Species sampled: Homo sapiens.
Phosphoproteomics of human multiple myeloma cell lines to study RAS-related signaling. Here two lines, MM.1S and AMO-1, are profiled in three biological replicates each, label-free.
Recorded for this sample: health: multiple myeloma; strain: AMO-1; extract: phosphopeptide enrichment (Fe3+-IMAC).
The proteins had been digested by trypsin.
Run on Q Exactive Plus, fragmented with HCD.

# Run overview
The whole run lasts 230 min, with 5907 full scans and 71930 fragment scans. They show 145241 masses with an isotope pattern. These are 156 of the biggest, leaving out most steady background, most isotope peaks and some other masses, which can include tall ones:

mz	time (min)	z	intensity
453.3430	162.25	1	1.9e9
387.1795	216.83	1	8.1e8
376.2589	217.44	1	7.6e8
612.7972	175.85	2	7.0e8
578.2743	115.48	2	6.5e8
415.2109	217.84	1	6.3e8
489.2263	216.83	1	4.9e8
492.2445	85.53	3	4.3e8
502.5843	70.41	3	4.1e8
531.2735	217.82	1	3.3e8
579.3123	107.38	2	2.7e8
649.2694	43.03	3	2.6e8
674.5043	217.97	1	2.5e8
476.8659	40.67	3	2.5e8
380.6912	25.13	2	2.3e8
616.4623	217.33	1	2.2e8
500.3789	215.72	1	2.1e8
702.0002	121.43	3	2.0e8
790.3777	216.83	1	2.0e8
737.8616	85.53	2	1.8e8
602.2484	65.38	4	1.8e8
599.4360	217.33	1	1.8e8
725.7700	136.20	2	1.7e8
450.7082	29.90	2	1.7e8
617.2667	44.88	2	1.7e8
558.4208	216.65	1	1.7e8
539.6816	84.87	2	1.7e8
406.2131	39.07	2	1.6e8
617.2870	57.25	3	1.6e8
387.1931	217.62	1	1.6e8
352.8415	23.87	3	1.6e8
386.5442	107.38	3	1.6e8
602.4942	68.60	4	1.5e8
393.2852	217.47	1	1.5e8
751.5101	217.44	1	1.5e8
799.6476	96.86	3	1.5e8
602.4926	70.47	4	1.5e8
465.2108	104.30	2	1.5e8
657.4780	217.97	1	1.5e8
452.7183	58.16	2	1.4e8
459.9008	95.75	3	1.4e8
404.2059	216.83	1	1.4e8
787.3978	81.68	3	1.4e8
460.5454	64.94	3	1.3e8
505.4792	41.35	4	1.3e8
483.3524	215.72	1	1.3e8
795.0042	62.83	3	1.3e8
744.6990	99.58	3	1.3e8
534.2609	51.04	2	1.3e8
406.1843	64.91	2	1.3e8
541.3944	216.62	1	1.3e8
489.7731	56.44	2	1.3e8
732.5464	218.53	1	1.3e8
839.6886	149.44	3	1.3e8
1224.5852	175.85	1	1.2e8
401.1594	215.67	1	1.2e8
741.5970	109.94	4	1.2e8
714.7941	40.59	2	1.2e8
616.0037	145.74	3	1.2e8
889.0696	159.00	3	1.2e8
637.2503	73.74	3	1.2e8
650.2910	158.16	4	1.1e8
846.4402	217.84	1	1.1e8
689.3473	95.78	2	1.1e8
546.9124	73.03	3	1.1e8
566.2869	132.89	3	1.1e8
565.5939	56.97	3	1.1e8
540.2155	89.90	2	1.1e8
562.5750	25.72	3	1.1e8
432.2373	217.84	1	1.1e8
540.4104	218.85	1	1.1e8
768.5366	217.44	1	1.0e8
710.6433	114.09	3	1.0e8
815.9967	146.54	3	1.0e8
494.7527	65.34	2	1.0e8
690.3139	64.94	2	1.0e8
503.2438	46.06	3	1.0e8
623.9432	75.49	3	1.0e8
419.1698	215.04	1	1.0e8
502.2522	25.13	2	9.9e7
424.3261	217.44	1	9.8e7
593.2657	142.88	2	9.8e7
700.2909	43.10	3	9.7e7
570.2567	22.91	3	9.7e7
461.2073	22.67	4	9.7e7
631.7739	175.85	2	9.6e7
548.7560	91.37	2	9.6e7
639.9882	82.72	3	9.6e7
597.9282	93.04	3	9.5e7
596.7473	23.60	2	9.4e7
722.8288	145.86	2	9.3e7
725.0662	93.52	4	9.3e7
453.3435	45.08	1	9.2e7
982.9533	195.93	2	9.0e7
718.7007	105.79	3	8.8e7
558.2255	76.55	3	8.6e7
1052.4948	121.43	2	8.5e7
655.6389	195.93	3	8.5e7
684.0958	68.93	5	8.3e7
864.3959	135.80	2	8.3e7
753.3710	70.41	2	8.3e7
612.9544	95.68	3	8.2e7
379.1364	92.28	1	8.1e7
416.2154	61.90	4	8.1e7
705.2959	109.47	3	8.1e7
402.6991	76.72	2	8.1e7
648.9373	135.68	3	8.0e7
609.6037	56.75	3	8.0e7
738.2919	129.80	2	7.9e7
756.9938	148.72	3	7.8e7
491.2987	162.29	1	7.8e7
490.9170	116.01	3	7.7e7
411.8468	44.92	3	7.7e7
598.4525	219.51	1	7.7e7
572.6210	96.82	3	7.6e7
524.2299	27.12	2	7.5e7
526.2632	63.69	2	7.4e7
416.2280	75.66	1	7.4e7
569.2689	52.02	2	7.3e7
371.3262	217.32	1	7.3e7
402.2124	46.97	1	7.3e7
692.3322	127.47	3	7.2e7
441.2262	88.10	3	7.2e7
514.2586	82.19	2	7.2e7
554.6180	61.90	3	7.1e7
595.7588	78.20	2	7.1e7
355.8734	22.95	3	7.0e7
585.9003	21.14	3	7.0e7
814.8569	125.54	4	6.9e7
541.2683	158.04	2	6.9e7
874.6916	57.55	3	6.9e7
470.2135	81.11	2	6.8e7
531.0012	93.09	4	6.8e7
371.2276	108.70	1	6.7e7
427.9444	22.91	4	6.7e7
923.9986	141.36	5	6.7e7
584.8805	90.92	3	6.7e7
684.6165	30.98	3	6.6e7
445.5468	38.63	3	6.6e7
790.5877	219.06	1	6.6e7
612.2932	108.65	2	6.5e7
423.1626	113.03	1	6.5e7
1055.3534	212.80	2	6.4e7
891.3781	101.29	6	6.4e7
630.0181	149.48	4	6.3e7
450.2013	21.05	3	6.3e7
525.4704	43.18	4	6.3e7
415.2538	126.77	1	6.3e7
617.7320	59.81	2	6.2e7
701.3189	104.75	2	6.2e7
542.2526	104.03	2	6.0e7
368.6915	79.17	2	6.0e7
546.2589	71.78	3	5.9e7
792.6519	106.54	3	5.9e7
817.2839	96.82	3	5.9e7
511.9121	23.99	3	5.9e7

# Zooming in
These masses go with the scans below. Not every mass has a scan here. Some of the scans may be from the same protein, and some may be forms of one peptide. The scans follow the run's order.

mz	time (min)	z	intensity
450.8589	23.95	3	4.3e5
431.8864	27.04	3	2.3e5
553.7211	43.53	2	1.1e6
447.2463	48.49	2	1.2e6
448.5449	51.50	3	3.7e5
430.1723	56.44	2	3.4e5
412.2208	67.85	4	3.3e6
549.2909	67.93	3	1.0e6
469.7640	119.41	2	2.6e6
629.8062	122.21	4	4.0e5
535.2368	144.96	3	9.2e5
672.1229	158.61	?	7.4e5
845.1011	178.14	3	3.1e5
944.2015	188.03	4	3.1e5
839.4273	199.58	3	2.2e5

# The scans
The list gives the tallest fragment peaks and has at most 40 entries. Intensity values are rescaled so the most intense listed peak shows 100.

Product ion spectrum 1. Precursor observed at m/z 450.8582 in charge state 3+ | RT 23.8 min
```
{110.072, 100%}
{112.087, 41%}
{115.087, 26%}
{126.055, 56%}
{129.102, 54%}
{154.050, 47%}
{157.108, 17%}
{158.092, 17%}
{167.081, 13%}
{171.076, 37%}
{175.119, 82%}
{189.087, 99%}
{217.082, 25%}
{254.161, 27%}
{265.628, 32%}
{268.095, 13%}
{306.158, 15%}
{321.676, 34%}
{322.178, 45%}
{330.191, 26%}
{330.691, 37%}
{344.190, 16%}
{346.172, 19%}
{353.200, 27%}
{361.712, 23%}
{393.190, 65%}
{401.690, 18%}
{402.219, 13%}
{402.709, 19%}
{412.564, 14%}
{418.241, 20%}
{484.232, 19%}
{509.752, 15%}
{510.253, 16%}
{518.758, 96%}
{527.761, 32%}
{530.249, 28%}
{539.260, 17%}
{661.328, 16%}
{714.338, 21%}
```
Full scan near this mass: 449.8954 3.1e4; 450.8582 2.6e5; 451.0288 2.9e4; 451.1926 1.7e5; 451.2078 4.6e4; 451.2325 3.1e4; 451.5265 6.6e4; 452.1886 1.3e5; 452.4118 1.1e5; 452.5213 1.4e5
Interpretation: SEPRS[+79.9663]PSHSMR
Est. probability: 95%
Lower-ranked matches: none in contention
Source protein: Histone-lysine N-methyltransferase 2A (KMT2A, Q03164)
Peak assignments: 175.119 (y1), 306.158 (y2), 393.190 (y3), 530.249 (y4), 265.628 (y4++), 714.338 (y6), 217.082 (b2), 157.108 (y1-H2O), 158.092 (y1-NH3), 518.758 (y9-H3PO4++), 539.260 (b5-H3PO4), 189.087 (a2), 254.161 (int. PR), 110.072 (imm H), 112.087 (imm R-NH3)

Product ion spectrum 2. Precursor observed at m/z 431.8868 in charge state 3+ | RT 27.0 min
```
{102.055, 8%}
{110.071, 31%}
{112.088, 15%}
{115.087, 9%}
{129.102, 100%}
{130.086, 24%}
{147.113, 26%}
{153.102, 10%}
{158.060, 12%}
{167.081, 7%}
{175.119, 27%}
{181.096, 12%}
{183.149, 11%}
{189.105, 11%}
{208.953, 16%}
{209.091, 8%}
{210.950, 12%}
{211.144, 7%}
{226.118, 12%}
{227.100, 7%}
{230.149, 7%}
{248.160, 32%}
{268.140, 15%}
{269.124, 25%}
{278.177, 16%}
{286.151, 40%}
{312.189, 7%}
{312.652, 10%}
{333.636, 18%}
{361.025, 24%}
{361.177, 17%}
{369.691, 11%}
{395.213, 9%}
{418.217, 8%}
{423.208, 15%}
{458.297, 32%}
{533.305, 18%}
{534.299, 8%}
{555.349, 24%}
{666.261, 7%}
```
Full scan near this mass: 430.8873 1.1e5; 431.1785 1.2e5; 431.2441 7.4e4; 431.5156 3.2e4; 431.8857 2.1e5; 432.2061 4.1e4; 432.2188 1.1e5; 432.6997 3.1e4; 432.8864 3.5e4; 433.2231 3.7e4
Interpretation: KDKEGT[+79.9663]PPLTK
Est. probability: 99%
Lower-ranked matches: none in contention
Source protein: Histone-lysine N-methyltransferase 2A (KMT2A, Q03164)
Peak assignments: 147.113 (y1), 248.160 (y2), 458.297 (y4), 555.349 (y5), 278.177 (y5++), 129.102 (y1-H2O), 130.086 (y1-NH3), 230.149 (y2-H2O), 226.118 (b2-H2O), 227.100 (b2-NH3), 369.691 (b7-H3PO4++), 418.217 (b8-H3PO4++), 312.189 (int. PLT), 102.055 (imm E)

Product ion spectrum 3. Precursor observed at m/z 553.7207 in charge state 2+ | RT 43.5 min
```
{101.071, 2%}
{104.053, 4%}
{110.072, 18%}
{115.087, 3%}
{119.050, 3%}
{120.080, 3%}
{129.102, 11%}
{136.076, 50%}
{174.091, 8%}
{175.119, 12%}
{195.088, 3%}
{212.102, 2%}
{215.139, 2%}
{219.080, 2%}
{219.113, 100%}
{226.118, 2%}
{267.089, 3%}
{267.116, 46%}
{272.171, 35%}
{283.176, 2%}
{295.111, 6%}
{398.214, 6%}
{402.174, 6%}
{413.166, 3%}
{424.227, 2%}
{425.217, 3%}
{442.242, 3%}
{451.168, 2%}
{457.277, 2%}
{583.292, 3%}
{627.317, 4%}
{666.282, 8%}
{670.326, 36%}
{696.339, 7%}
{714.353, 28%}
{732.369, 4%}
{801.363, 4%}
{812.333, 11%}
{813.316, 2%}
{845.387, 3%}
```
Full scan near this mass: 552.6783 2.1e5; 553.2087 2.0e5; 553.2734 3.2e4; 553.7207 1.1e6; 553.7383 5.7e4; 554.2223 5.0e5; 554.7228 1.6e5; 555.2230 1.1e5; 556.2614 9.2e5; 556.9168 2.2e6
Interpretation: YMSGQTS[+79.9663]PR
Est. probability: 75%
Lower-ranked matches: YMS[+79.9663]GQTSPR 10%; YMSGQT[+79.9663]SPR 10%
Source protein: Rab5 GDP/GTP exchange factor (RABGEF1, Q9UJ41)
Peak assignments (top candidate): 175.119 (y1), 272.171 (y2), 812.333 (y7), 295.111 (b2), 442.242 (y4-H3PO4), 627.317 (y6-H3PO4), 714.353 (y7-H3PO4), 845.387 (y8-H3PO4), 267.116 (a2), 219.080 (int. MS), 101.071 (imm Q), 104.053 (imm M), 136.076 (imm Y)

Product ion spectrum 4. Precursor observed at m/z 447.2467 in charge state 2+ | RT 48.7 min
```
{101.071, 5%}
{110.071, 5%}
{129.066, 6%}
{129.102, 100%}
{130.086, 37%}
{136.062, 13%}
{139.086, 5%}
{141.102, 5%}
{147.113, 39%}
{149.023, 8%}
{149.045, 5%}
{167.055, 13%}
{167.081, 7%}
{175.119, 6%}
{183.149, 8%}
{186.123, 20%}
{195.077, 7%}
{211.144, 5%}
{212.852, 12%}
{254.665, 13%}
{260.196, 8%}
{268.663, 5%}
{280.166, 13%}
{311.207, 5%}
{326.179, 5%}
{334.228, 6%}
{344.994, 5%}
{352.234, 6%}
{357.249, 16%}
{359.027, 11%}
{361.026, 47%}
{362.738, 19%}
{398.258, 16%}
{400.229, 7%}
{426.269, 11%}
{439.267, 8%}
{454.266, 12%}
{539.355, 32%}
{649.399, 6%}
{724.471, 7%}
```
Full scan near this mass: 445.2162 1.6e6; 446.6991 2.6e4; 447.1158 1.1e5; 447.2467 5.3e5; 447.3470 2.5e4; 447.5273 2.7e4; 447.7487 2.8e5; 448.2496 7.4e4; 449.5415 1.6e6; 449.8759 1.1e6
Interpretation: AGKLS[+79.9663]PLK
Est. probability: 99%
Lower-ranked matches: none in contention
Source protein: Histone-lysine N-methyltransferase 2A (KMT2A, Q03164) (or a close relative)
Peak assignments: 147.113 (y1), 260.196 (y2), 357.249 (y3), 129.066 (b2), 129.102 (y1-H2O), 130.086 (y1-NH3), 426.269 (y4-H3PO4), 539.355 (y5-H3PO4), 334.228 (y6-H3PO4++), 724.471 (y7-H3PO4), 362.738 (y7-H3PO4++), 352.234 (b4-H2O), 439.267 (b5-H3PO4), 268.663 (b6-H3PO4++), 649.399 (b7-H3PO4), 101.071 (a2), 398.258 (precursor-H3PO4++), 183.149 (int. PL-CO), 186.123 (int. GK), 211.144 (int. PL)

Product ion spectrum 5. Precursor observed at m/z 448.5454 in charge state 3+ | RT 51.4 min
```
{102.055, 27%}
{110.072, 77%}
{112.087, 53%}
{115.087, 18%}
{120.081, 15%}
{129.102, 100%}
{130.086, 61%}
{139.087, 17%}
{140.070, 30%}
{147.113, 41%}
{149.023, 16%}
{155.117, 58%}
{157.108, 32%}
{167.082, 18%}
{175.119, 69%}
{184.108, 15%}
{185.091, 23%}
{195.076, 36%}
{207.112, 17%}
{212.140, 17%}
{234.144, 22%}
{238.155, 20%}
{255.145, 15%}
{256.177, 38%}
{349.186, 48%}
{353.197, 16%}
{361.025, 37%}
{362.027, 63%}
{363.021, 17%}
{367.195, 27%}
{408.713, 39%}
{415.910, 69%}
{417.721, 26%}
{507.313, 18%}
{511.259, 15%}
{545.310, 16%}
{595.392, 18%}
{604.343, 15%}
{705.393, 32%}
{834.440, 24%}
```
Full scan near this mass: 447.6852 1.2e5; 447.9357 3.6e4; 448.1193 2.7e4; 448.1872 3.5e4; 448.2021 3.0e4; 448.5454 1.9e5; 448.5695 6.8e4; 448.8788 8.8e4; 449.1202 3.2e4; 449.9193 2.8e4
Interpretation: QT[+79.9663]SIETDRVSK
Est. probability: 50%
Lower-ranked matches: QTS[+79.9663]IETDRVSK 45%
Source protein: Rab5 GDP/GTP exchange factor (RABGEF1, Q9UJ41)
Peak assignments (top candidate): 147.113 (y1), 234.144 (y2), 604.343 (y5), 705.393 (y6), 353.197 (y6++), 834.440 (y7), 417.721 (y7++), 129.102 (y1-H2O), 130.086 (y1-NH3), 408.713 (y7-H2O++), 102.055 (imm E), 112.087 (imm R-NH3)

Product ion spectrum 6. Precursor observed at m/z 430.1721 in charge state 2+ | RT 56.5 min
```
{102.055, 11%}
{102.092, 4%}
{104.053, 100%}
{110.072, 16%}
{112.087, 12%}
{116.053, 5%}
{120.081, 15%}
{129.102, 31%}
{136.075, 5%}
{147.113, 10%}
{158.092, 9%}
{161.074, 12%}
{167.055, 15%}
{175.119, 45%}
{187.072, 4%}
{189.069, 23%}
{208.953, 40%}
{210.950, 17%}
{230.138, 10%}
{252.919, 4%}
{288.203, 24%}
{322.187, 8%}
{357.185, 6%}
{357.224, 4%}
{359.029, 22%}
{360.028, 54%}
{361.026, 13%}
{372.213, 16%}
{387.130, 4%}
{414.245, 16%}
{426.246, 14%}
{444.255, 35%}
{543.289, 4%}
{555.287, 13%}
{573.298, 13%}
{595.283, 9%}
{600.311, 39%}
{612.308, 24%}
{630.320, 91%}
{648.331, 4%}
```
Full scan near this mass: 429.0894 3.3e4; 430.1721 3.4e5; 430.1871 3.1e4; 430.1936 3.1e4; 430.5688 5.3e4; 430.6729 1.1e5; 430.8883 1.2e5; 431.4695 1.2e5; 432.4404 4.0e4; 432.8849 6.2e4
Interpretation: MGESS[+79.9663]LR
Est. probability: 80%
Lower-ranked matches: MGES[+79.9663]SLR 15%
Source protein: SWI/SNF-related matrix-associated actin-dependent regulator of chromatin subfamily A member 5 (SMARCA5, O60264) (or a close relative)
Peak assignments (top candidate): 175.119 (y1), 288.203 (y2), 189.069 (b2), 158.092 (y1-NH3), 357.224 (y3-H3PO4), 444.255 (y4-H3PO4), 573.298 (y5-H3PO4), 630.320 (y6-H3PO4), 387.130 (b4-H2O), 161.074 (a2), 187.072 (int. GE), 102.055 (imm E), 104.053 (imm M), 112.087 (imm R-NH3)

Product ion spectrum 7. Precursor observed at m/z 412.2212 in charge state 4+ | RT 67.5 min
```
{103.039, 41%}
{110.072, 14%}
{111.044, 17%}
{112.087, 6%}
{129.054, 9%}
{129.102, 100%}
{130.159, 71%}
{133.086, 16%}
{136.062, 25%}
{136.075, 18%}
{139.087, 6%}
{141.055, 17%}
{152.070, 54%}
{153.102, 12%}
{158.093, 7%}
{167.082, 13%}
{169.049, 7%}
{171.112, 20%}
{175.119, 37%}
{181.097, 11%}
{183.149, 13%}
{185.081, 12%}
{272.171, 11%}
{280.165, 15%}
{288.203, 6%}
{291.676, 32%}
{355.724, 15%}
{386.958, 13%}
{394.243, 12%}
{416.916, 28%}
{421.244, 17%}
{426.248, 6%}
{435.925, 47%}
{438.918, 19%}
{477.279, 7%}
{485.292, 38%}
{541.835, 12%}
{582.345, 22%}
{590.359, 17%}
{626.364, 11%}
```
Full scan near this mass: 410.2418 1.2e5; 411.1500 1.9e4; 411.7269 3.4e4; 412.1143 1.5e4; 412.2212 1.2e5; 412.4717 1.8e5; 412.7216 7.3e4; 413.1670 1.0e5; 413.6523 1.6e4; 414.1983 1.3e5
Interpretation: T[+79.9663]PTSPLKMKPGRPR
Est. probability: 90%
Lower-ranked matches: TPTS[+79.9663]PLKMKPGRPR 10%
Source protein: SWI/SNF-related matrix-associated actin-dependent regulator of chromatin subfamily A member 5 (SMARCA5, O60264)
Peak assignments (top candidate): 175.119 (y1), 272.171 (y2), 485.292 (y4), 582.345 (y5), 291.676 (y5++), 355.724 (y6++), 421.244 (y7++), 541.835 (y9++), 590.359 (y10++), 158.093 (y1-NH3), 181.097 (b2-H3PO4), 112.087 (imm R-NH3)

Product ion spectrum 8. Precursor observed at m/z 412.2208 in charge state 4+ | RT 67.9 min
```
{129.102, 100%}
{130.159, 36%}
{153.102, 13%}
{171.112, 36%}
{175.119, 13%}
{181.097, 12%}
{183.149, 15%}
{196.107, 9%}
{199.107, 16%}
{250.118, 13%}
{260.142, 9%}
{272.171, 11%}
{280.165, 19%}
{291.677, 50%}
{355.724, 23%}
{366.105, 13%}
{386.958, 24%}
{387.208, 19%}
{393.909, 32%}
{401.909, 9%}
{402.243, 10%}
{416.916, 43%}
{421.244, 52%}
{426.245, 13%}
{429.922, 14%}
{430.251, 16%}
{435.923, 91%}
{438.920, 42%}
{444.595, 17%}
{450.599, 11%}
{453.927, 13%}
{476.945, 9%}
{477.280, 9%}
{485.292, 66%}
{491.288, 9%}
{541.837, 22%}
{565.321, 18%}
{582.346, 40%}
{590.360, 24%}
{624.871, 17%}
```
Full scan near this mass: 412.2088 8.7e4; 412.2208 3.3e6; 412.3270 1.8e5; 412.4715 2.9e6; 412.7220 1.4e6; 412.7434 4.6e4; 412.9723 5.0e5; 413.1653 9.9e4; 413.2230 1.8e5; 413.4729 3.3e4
Same precursor as scan 7 and at about the same time. A modification may sit on another residue here, which would move the fragments between the two sites. The peaks in common include that scan's y2, y4, y5, y5++, y6++, y7++, y9++ and y10++.
Interpretation: TPTS[+79.9663]PLKMKPGRPR
Est. probability: 90%
Lower-ranked matches: T[+79.9663]PTSPLKMKPGRPR 10%
Source protein: SWI/SNF-related matrix-associated actin-dependent regulator of chromatin subfamily A member 5 (SMARCA5, O60264)
Peak assignments (top candidate): 175.119 (y1), 272.171 (y2), 485.292 (y4), 582.346 (y5), 291.677 (y5++), 355.724 (y6++), 421.244 (y7++), 541.837 (y9++), 590.360 (y10++), 393.909 (y10+++), 386.958 (y13++++), 199.107 (b2), 565.321 (y5-NH3), 624.871 (y11-H3PO4++), 181.097 (b2-H2O), 171.112 (a2), 260.142 (int. KM), 366.105 (int. PTS[+79.9663]), 387.208 (y13++++ isotope)

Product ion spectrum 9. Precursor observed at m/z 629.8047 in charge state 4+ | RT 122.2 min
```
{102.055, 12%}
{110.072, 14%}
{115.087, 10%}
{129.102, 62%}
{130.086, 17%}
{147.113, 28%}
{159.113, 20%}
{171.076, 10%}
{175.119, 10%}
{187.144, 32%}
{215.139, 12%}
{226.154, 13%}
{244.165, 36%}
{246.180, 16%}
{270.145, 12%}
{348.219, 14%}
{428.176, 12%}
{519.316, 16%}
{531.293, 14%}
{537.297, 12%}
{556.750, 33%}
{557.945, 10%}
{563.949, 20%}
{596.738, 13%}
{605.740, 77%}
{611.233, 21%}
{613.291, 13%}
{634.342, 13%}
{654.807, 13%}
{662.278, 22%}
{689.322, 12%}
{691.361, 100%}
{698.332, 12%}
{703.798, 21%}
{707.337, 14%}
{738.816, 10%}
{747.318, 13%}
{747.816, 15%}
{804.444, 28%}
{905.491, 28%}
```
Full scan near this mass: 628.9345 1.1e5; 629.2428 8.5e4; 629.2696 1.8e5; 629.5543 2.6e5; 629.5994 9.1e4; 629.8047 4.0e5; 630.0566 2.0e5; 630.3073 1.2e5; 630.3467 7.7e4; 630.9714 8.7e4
Interpretation: KKSSS[+79.9663]HDSGTDITSVTLGDTTAVK at M+1
Est. probability: 25%
Lower-ranked matches: KKSSSHDS[+79.9663]GTDITSVTLGDTTAVK at M+1 25%; KKS[+79.9663]SSHDSGTDITSVTLGDTTAVK at M+1 20%; KKSS[+79.9663]SHDSGTDITSVTLGDTTAVK at M+1 20%
Source protein: Histone-lysine N-methyltransferase 2A (KMT2A, Q03164)
Peak assignments (top candidate): 147.113 (y1), 246.180 (y2), 159.113 (y3++), 519.316 (y5), 634.342 (y6), 691.361 (y7), 804.444 (y8), 905.491 (y9), 129.102 (b2++), 605.740 (b11++), 662.278 (b12++), 130.086 (y1-NH3), 537.297 (y11-H2O++), 556.750 (b11-H3PO4++), 596.738 (b11-H2O++), 613.291 (b12-H3PO4++), 703.798 (b13-H2O++), 707.337 (b14-H3PO4++), 747.318 (b14-H2O++), 747.816 (b14-NH3++), 187.144 (int. IT-CO), 215.139 (int. IT), 110.072 (imm H)

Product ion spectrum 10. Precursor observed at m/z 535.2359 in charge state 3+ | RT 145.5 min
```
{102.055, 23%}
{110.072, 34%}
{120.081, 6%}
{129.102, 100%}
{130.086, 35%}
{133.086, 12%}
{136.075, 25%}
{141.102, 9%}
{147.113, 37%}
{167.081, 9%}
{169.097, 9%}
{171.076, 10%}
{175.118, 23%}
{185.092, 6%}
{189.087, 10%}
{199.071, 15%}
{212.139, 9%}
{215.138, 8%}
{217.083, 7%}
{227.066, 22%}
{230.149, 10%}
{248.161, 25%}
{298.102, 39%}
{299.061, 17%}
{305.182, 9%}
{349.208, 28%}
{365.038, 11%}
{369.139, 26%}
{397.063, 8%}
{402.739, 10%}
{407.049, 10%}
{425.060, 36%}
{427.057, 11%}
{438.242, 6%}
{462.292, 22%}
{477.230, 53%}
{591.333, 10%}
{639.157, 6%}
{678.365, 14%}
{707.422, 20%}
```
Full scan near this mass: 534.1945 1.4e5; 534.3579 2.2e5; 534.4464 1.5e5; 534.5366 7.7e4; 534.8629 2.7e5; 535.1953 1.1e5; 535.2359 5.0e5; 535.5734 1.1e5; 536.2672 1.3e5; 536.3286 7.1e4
Interpretation: unidentified

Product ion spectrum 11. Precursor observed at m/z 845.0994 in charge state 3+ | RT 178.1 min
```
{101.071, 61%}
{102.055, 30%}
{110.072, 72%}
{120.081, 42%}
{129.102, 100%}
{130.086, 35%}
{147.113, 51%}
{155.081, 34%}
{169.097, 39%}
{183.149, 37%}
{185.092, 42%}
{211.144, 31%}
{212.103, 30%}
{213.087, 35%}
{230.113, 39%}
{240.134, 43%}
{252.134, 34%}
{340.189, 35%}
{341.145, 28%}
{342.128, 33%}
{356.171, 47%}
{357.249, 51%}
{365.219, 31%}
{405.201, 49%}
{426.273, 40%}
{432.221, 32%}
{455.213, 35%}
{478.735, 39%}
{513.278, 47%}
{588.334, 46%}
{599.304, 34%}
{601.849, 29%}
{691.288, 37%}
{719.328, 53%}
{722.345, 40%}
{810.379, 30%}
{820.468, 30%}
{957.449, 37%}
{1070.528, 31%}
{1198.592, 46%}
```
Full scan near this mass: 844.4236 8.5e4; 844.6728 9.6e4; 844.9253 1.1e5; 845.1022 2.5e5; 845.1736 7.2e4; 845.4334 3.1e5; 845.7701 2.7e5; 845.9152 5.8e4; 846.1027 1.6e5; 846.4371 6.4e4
Interpretation: QTELFAHFIQPAAQKTPTS[+79.9663]PLK
Est. probability: 60%
Lower-ranked matches: none in contention
Source protein: SWI/SNF-related matrix-associated actin-dependent regulator of chromatin subfamily A member 5 (SMARCA5, O60264), if the peptide is right
Peak assignments: 147.113 (y1), 357.249 (y3), 722.345 (y6), 230.113 (b2), 129.102 (y1-H2O), 130.086 (y1-NH3), 426.273 (y4-H3PO4), 212.103 (b2-H2O), 213.087 (b2-NH3), 341.145 (b3-H2O), 342.128 (b3-NH3), 455.213 (b4-NH3), 810.379 (b7-NH3), 405.201 (b7-H2O++), 957.449 (b8-NH3), 478.735 (b8-H2O++), 1070.528 (b9-NH3), 1198.592 (b10-NH3), 599.304 (b10-H2O++), 101.071 (a1), 169.097 (int. PA), 183.149 (int. PL-CO), 211.144 (int. PL), 240.134 (int. PAA), 356.171 (int. FAH), 102.055 (imm E), 110.072 (imm H), 120.081 (imm F)

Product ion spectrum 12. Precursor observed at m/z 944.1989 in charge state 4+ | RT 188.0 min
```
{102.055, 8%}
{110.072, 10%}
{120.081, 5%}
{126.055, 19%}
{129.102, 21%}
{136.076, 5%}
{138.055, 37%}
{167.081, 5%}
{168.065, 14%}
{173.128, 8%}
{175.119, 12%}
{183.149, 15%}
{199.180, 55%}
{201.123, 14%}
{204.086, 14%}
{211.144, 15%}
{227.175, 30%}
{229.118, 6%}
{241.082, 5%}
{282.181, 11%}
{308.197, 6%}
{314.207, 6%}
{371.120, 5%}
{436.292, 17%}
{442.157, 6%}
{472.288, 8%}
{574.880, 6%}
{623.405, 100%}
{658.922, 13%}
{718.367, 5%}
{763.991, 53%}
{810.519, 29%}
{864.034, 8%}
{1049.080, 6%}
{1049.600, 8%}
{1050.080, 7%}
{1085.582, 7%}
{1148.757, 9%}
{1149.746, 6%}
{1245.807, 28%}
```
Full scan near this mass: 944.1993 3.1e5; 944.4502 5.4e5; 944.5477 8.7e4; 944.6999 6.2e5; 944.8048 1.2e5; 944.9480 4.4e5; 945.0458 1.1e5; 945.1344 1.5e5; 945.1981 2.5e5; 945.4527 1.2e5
Interpretation: ILSSMGNDDKS[+79.9663]S[+79.9663]IAGS[+79.9663]EDAEPLAPPIKPIKPVTR
Est. probability: 25%
Lower-ranked matches: ILSS[+79.9663]MGNDDKSS[+79.9663]IAGS[+79.9663]EDAEPLAPPIKPIKPVTR 20%; ILSS[+79.9663]MGNDDKS[+79.9663]SIAGS[+79.9663]EDAEPLAPPIKPIKPVTR 20%; ILSS[+79.9663]MGNDDKS[+79.9663]S[+79.9663]IAGSEDAEPLAPPIKPIKPVTR 5%
Source protein: Histone-lysine N-methyltransferase 2A (KMT2A, Q03164), if the peptide is right
Peak assignments (top candidate): 175.119 (y1), 472.288 (y4), 810.519 (y7), 1148.757 (y10), 574.880 (y10++), 1245.807 (y11), 623.405 (y11++), 658.922 (y12++), 763.991 (y14++), 864.034 (y16++), 227.175 (b2), 314.207 (b3), 1049.080 (y20-H3PO4++), 199.180 (a2), 173.128 (int. LS-CO), 183.149 (int. PL-CO), 201.123 (int. LS), 211.144 (int. PL), 282.181 (int. PLA), 308.197 (int. PPI), 436.292 (int. PPIK), 102.055 (imm E)

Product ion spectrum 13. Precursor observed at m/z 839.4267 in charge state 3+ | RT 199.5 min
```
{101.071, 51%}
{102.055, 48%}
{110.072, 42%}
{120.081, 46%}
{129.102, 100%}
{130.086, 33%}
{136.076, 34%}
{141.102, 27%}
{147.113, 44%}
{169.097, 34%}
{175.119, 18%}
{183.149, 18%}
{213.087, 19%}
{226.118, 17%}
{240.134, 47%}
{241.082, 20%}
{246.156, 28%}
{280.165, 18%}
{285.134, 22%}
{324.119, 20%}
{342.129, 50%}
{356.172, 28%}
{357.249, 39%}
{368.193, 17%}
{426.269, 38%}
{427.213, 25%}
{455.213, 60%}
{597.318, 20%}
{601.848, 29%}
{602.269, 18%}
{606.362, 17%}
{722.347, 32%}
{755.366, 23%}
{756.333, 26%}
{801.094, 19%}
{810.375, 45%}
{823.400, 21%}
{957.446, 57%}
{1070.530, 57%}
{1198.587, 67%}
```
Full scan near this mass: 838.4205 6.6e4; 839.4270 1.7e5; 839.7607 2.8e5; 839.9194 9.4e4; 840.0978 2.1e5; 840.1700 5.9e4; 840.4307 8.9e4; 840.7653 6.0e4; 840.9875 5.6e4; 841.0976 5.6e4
Interpretation: [-17.0265]-QTELFAHFIQPAAQKTPTS[+79.9663]PLK
Est. probability: 95%
Lower-ranked matches: none in contention
Source protein: SWI/SNF-related matrix-associated actin-dependent regulator of chromatin subfamily A member 5 (SMARCA5, O60264)
Peak assignments: 147.113 (y1), 357.249 (y3), 722.347 (y6), 823.400 (y7), 213.087 (b2), 342.129 (b3), 455.213 (b4), 810.375 (b7), 957.446 (b8), 1070.530 (b9), 1198.587 (b10), 129.102 (y1-H2O), 130.086 (y1-NH3), 426.269 (y4-H3PO4), 324.119 (b3-H2O), 141.102 (int. PA-CO), 169.097 (int. PA), 226.118 (int. QP), 240.134 (int. PAA), 285.134 (int. HF), 356.172 (int. FAH), 368.193 (int. QPAA), 101.071 (imm Q), 102.055 (imm E), 110.072 (imm H), 120.081 (imm F)

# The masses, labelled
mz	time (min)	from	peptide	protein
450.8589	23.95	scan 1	SEPRS[+79.9663]PSHSMR	KMT2A
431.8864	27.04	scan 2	KDKEGT[+79.9663]PPLTK	KMT2A
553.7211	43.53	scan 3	YMSGQTS[+79.9663]PR (site uncertain)	RABGEF1
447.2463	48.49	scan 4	AGKLS[+79.9663]PLK	KMT2A (or a close relative)
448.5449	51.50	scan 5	QT[+79.9663]SIETDRVSK (site uncertain)	RABGEF1
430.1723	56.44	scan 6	MGESS[+79.9663]LR (site uncertain)	SMARCA5 (or a close relative)
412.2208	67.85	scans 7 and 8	TPTS[+79.9663]PLKMKPGRPR (site uncertain)	SMARCA5
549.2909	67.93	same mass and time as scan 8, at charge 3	TPTS[+79.9663]PLKMKPGRPR (site uncertain)	SMARCA5
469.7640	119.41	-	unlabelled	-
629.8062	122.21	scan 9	KKSSS[+79.9663]HDSGTDITSVTLGDTTAVK at M+1 (site uncertain)	KMT2A
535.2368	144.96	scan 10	unlabelled	-
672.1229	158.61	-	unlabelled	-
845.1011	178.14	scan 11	QTELFAHFIQPAAQKTPTS[+79.9663]PLK (uncertain)	SMARCA5, if the peptide is right
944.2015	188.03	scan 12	ILSSMGNDDKS[+79.9663]S[+79.9663]IAGS[+79.9663]EDAEPLAPPIKPIKPVTR (only a guess)	KMT2A, if the peptide is right
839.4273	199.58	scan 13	[-17.0265]-QTELFAHFIQPAAQKTPTS[+79.9663]PLK	SMARCA5

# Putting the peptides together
- Scans 1, 2, 4 and 9: 4 peptides of Histone-lysine N-methyltransferase 2A (KMT2A, Q03164). These scans cover residues 275-282, 332-342, 746-756 and 934-957 of its 3969 residues. 1 of the peptides could also come from a close relative. Scan 12 may belong here too.
- Scans 3 and 5: 2 peptides of Rab5 GDP/GTP exchange factor (RABGEF1, Q9UJ41). These scans cover residues 130-140 and 384-392 of its 491 residues.
- Scans 6, 7, 8 and 13: 3 peptides of SWI/SNF-related matrix-associated actin-dependent regulator of chromatin subfamily A member 5 (SMARCA5, O60264). These scans cover residues 98-126 and 695-701 of its 1052 residues. 1 of the peptides could also come from a close relative. Scan 11 may belong here too.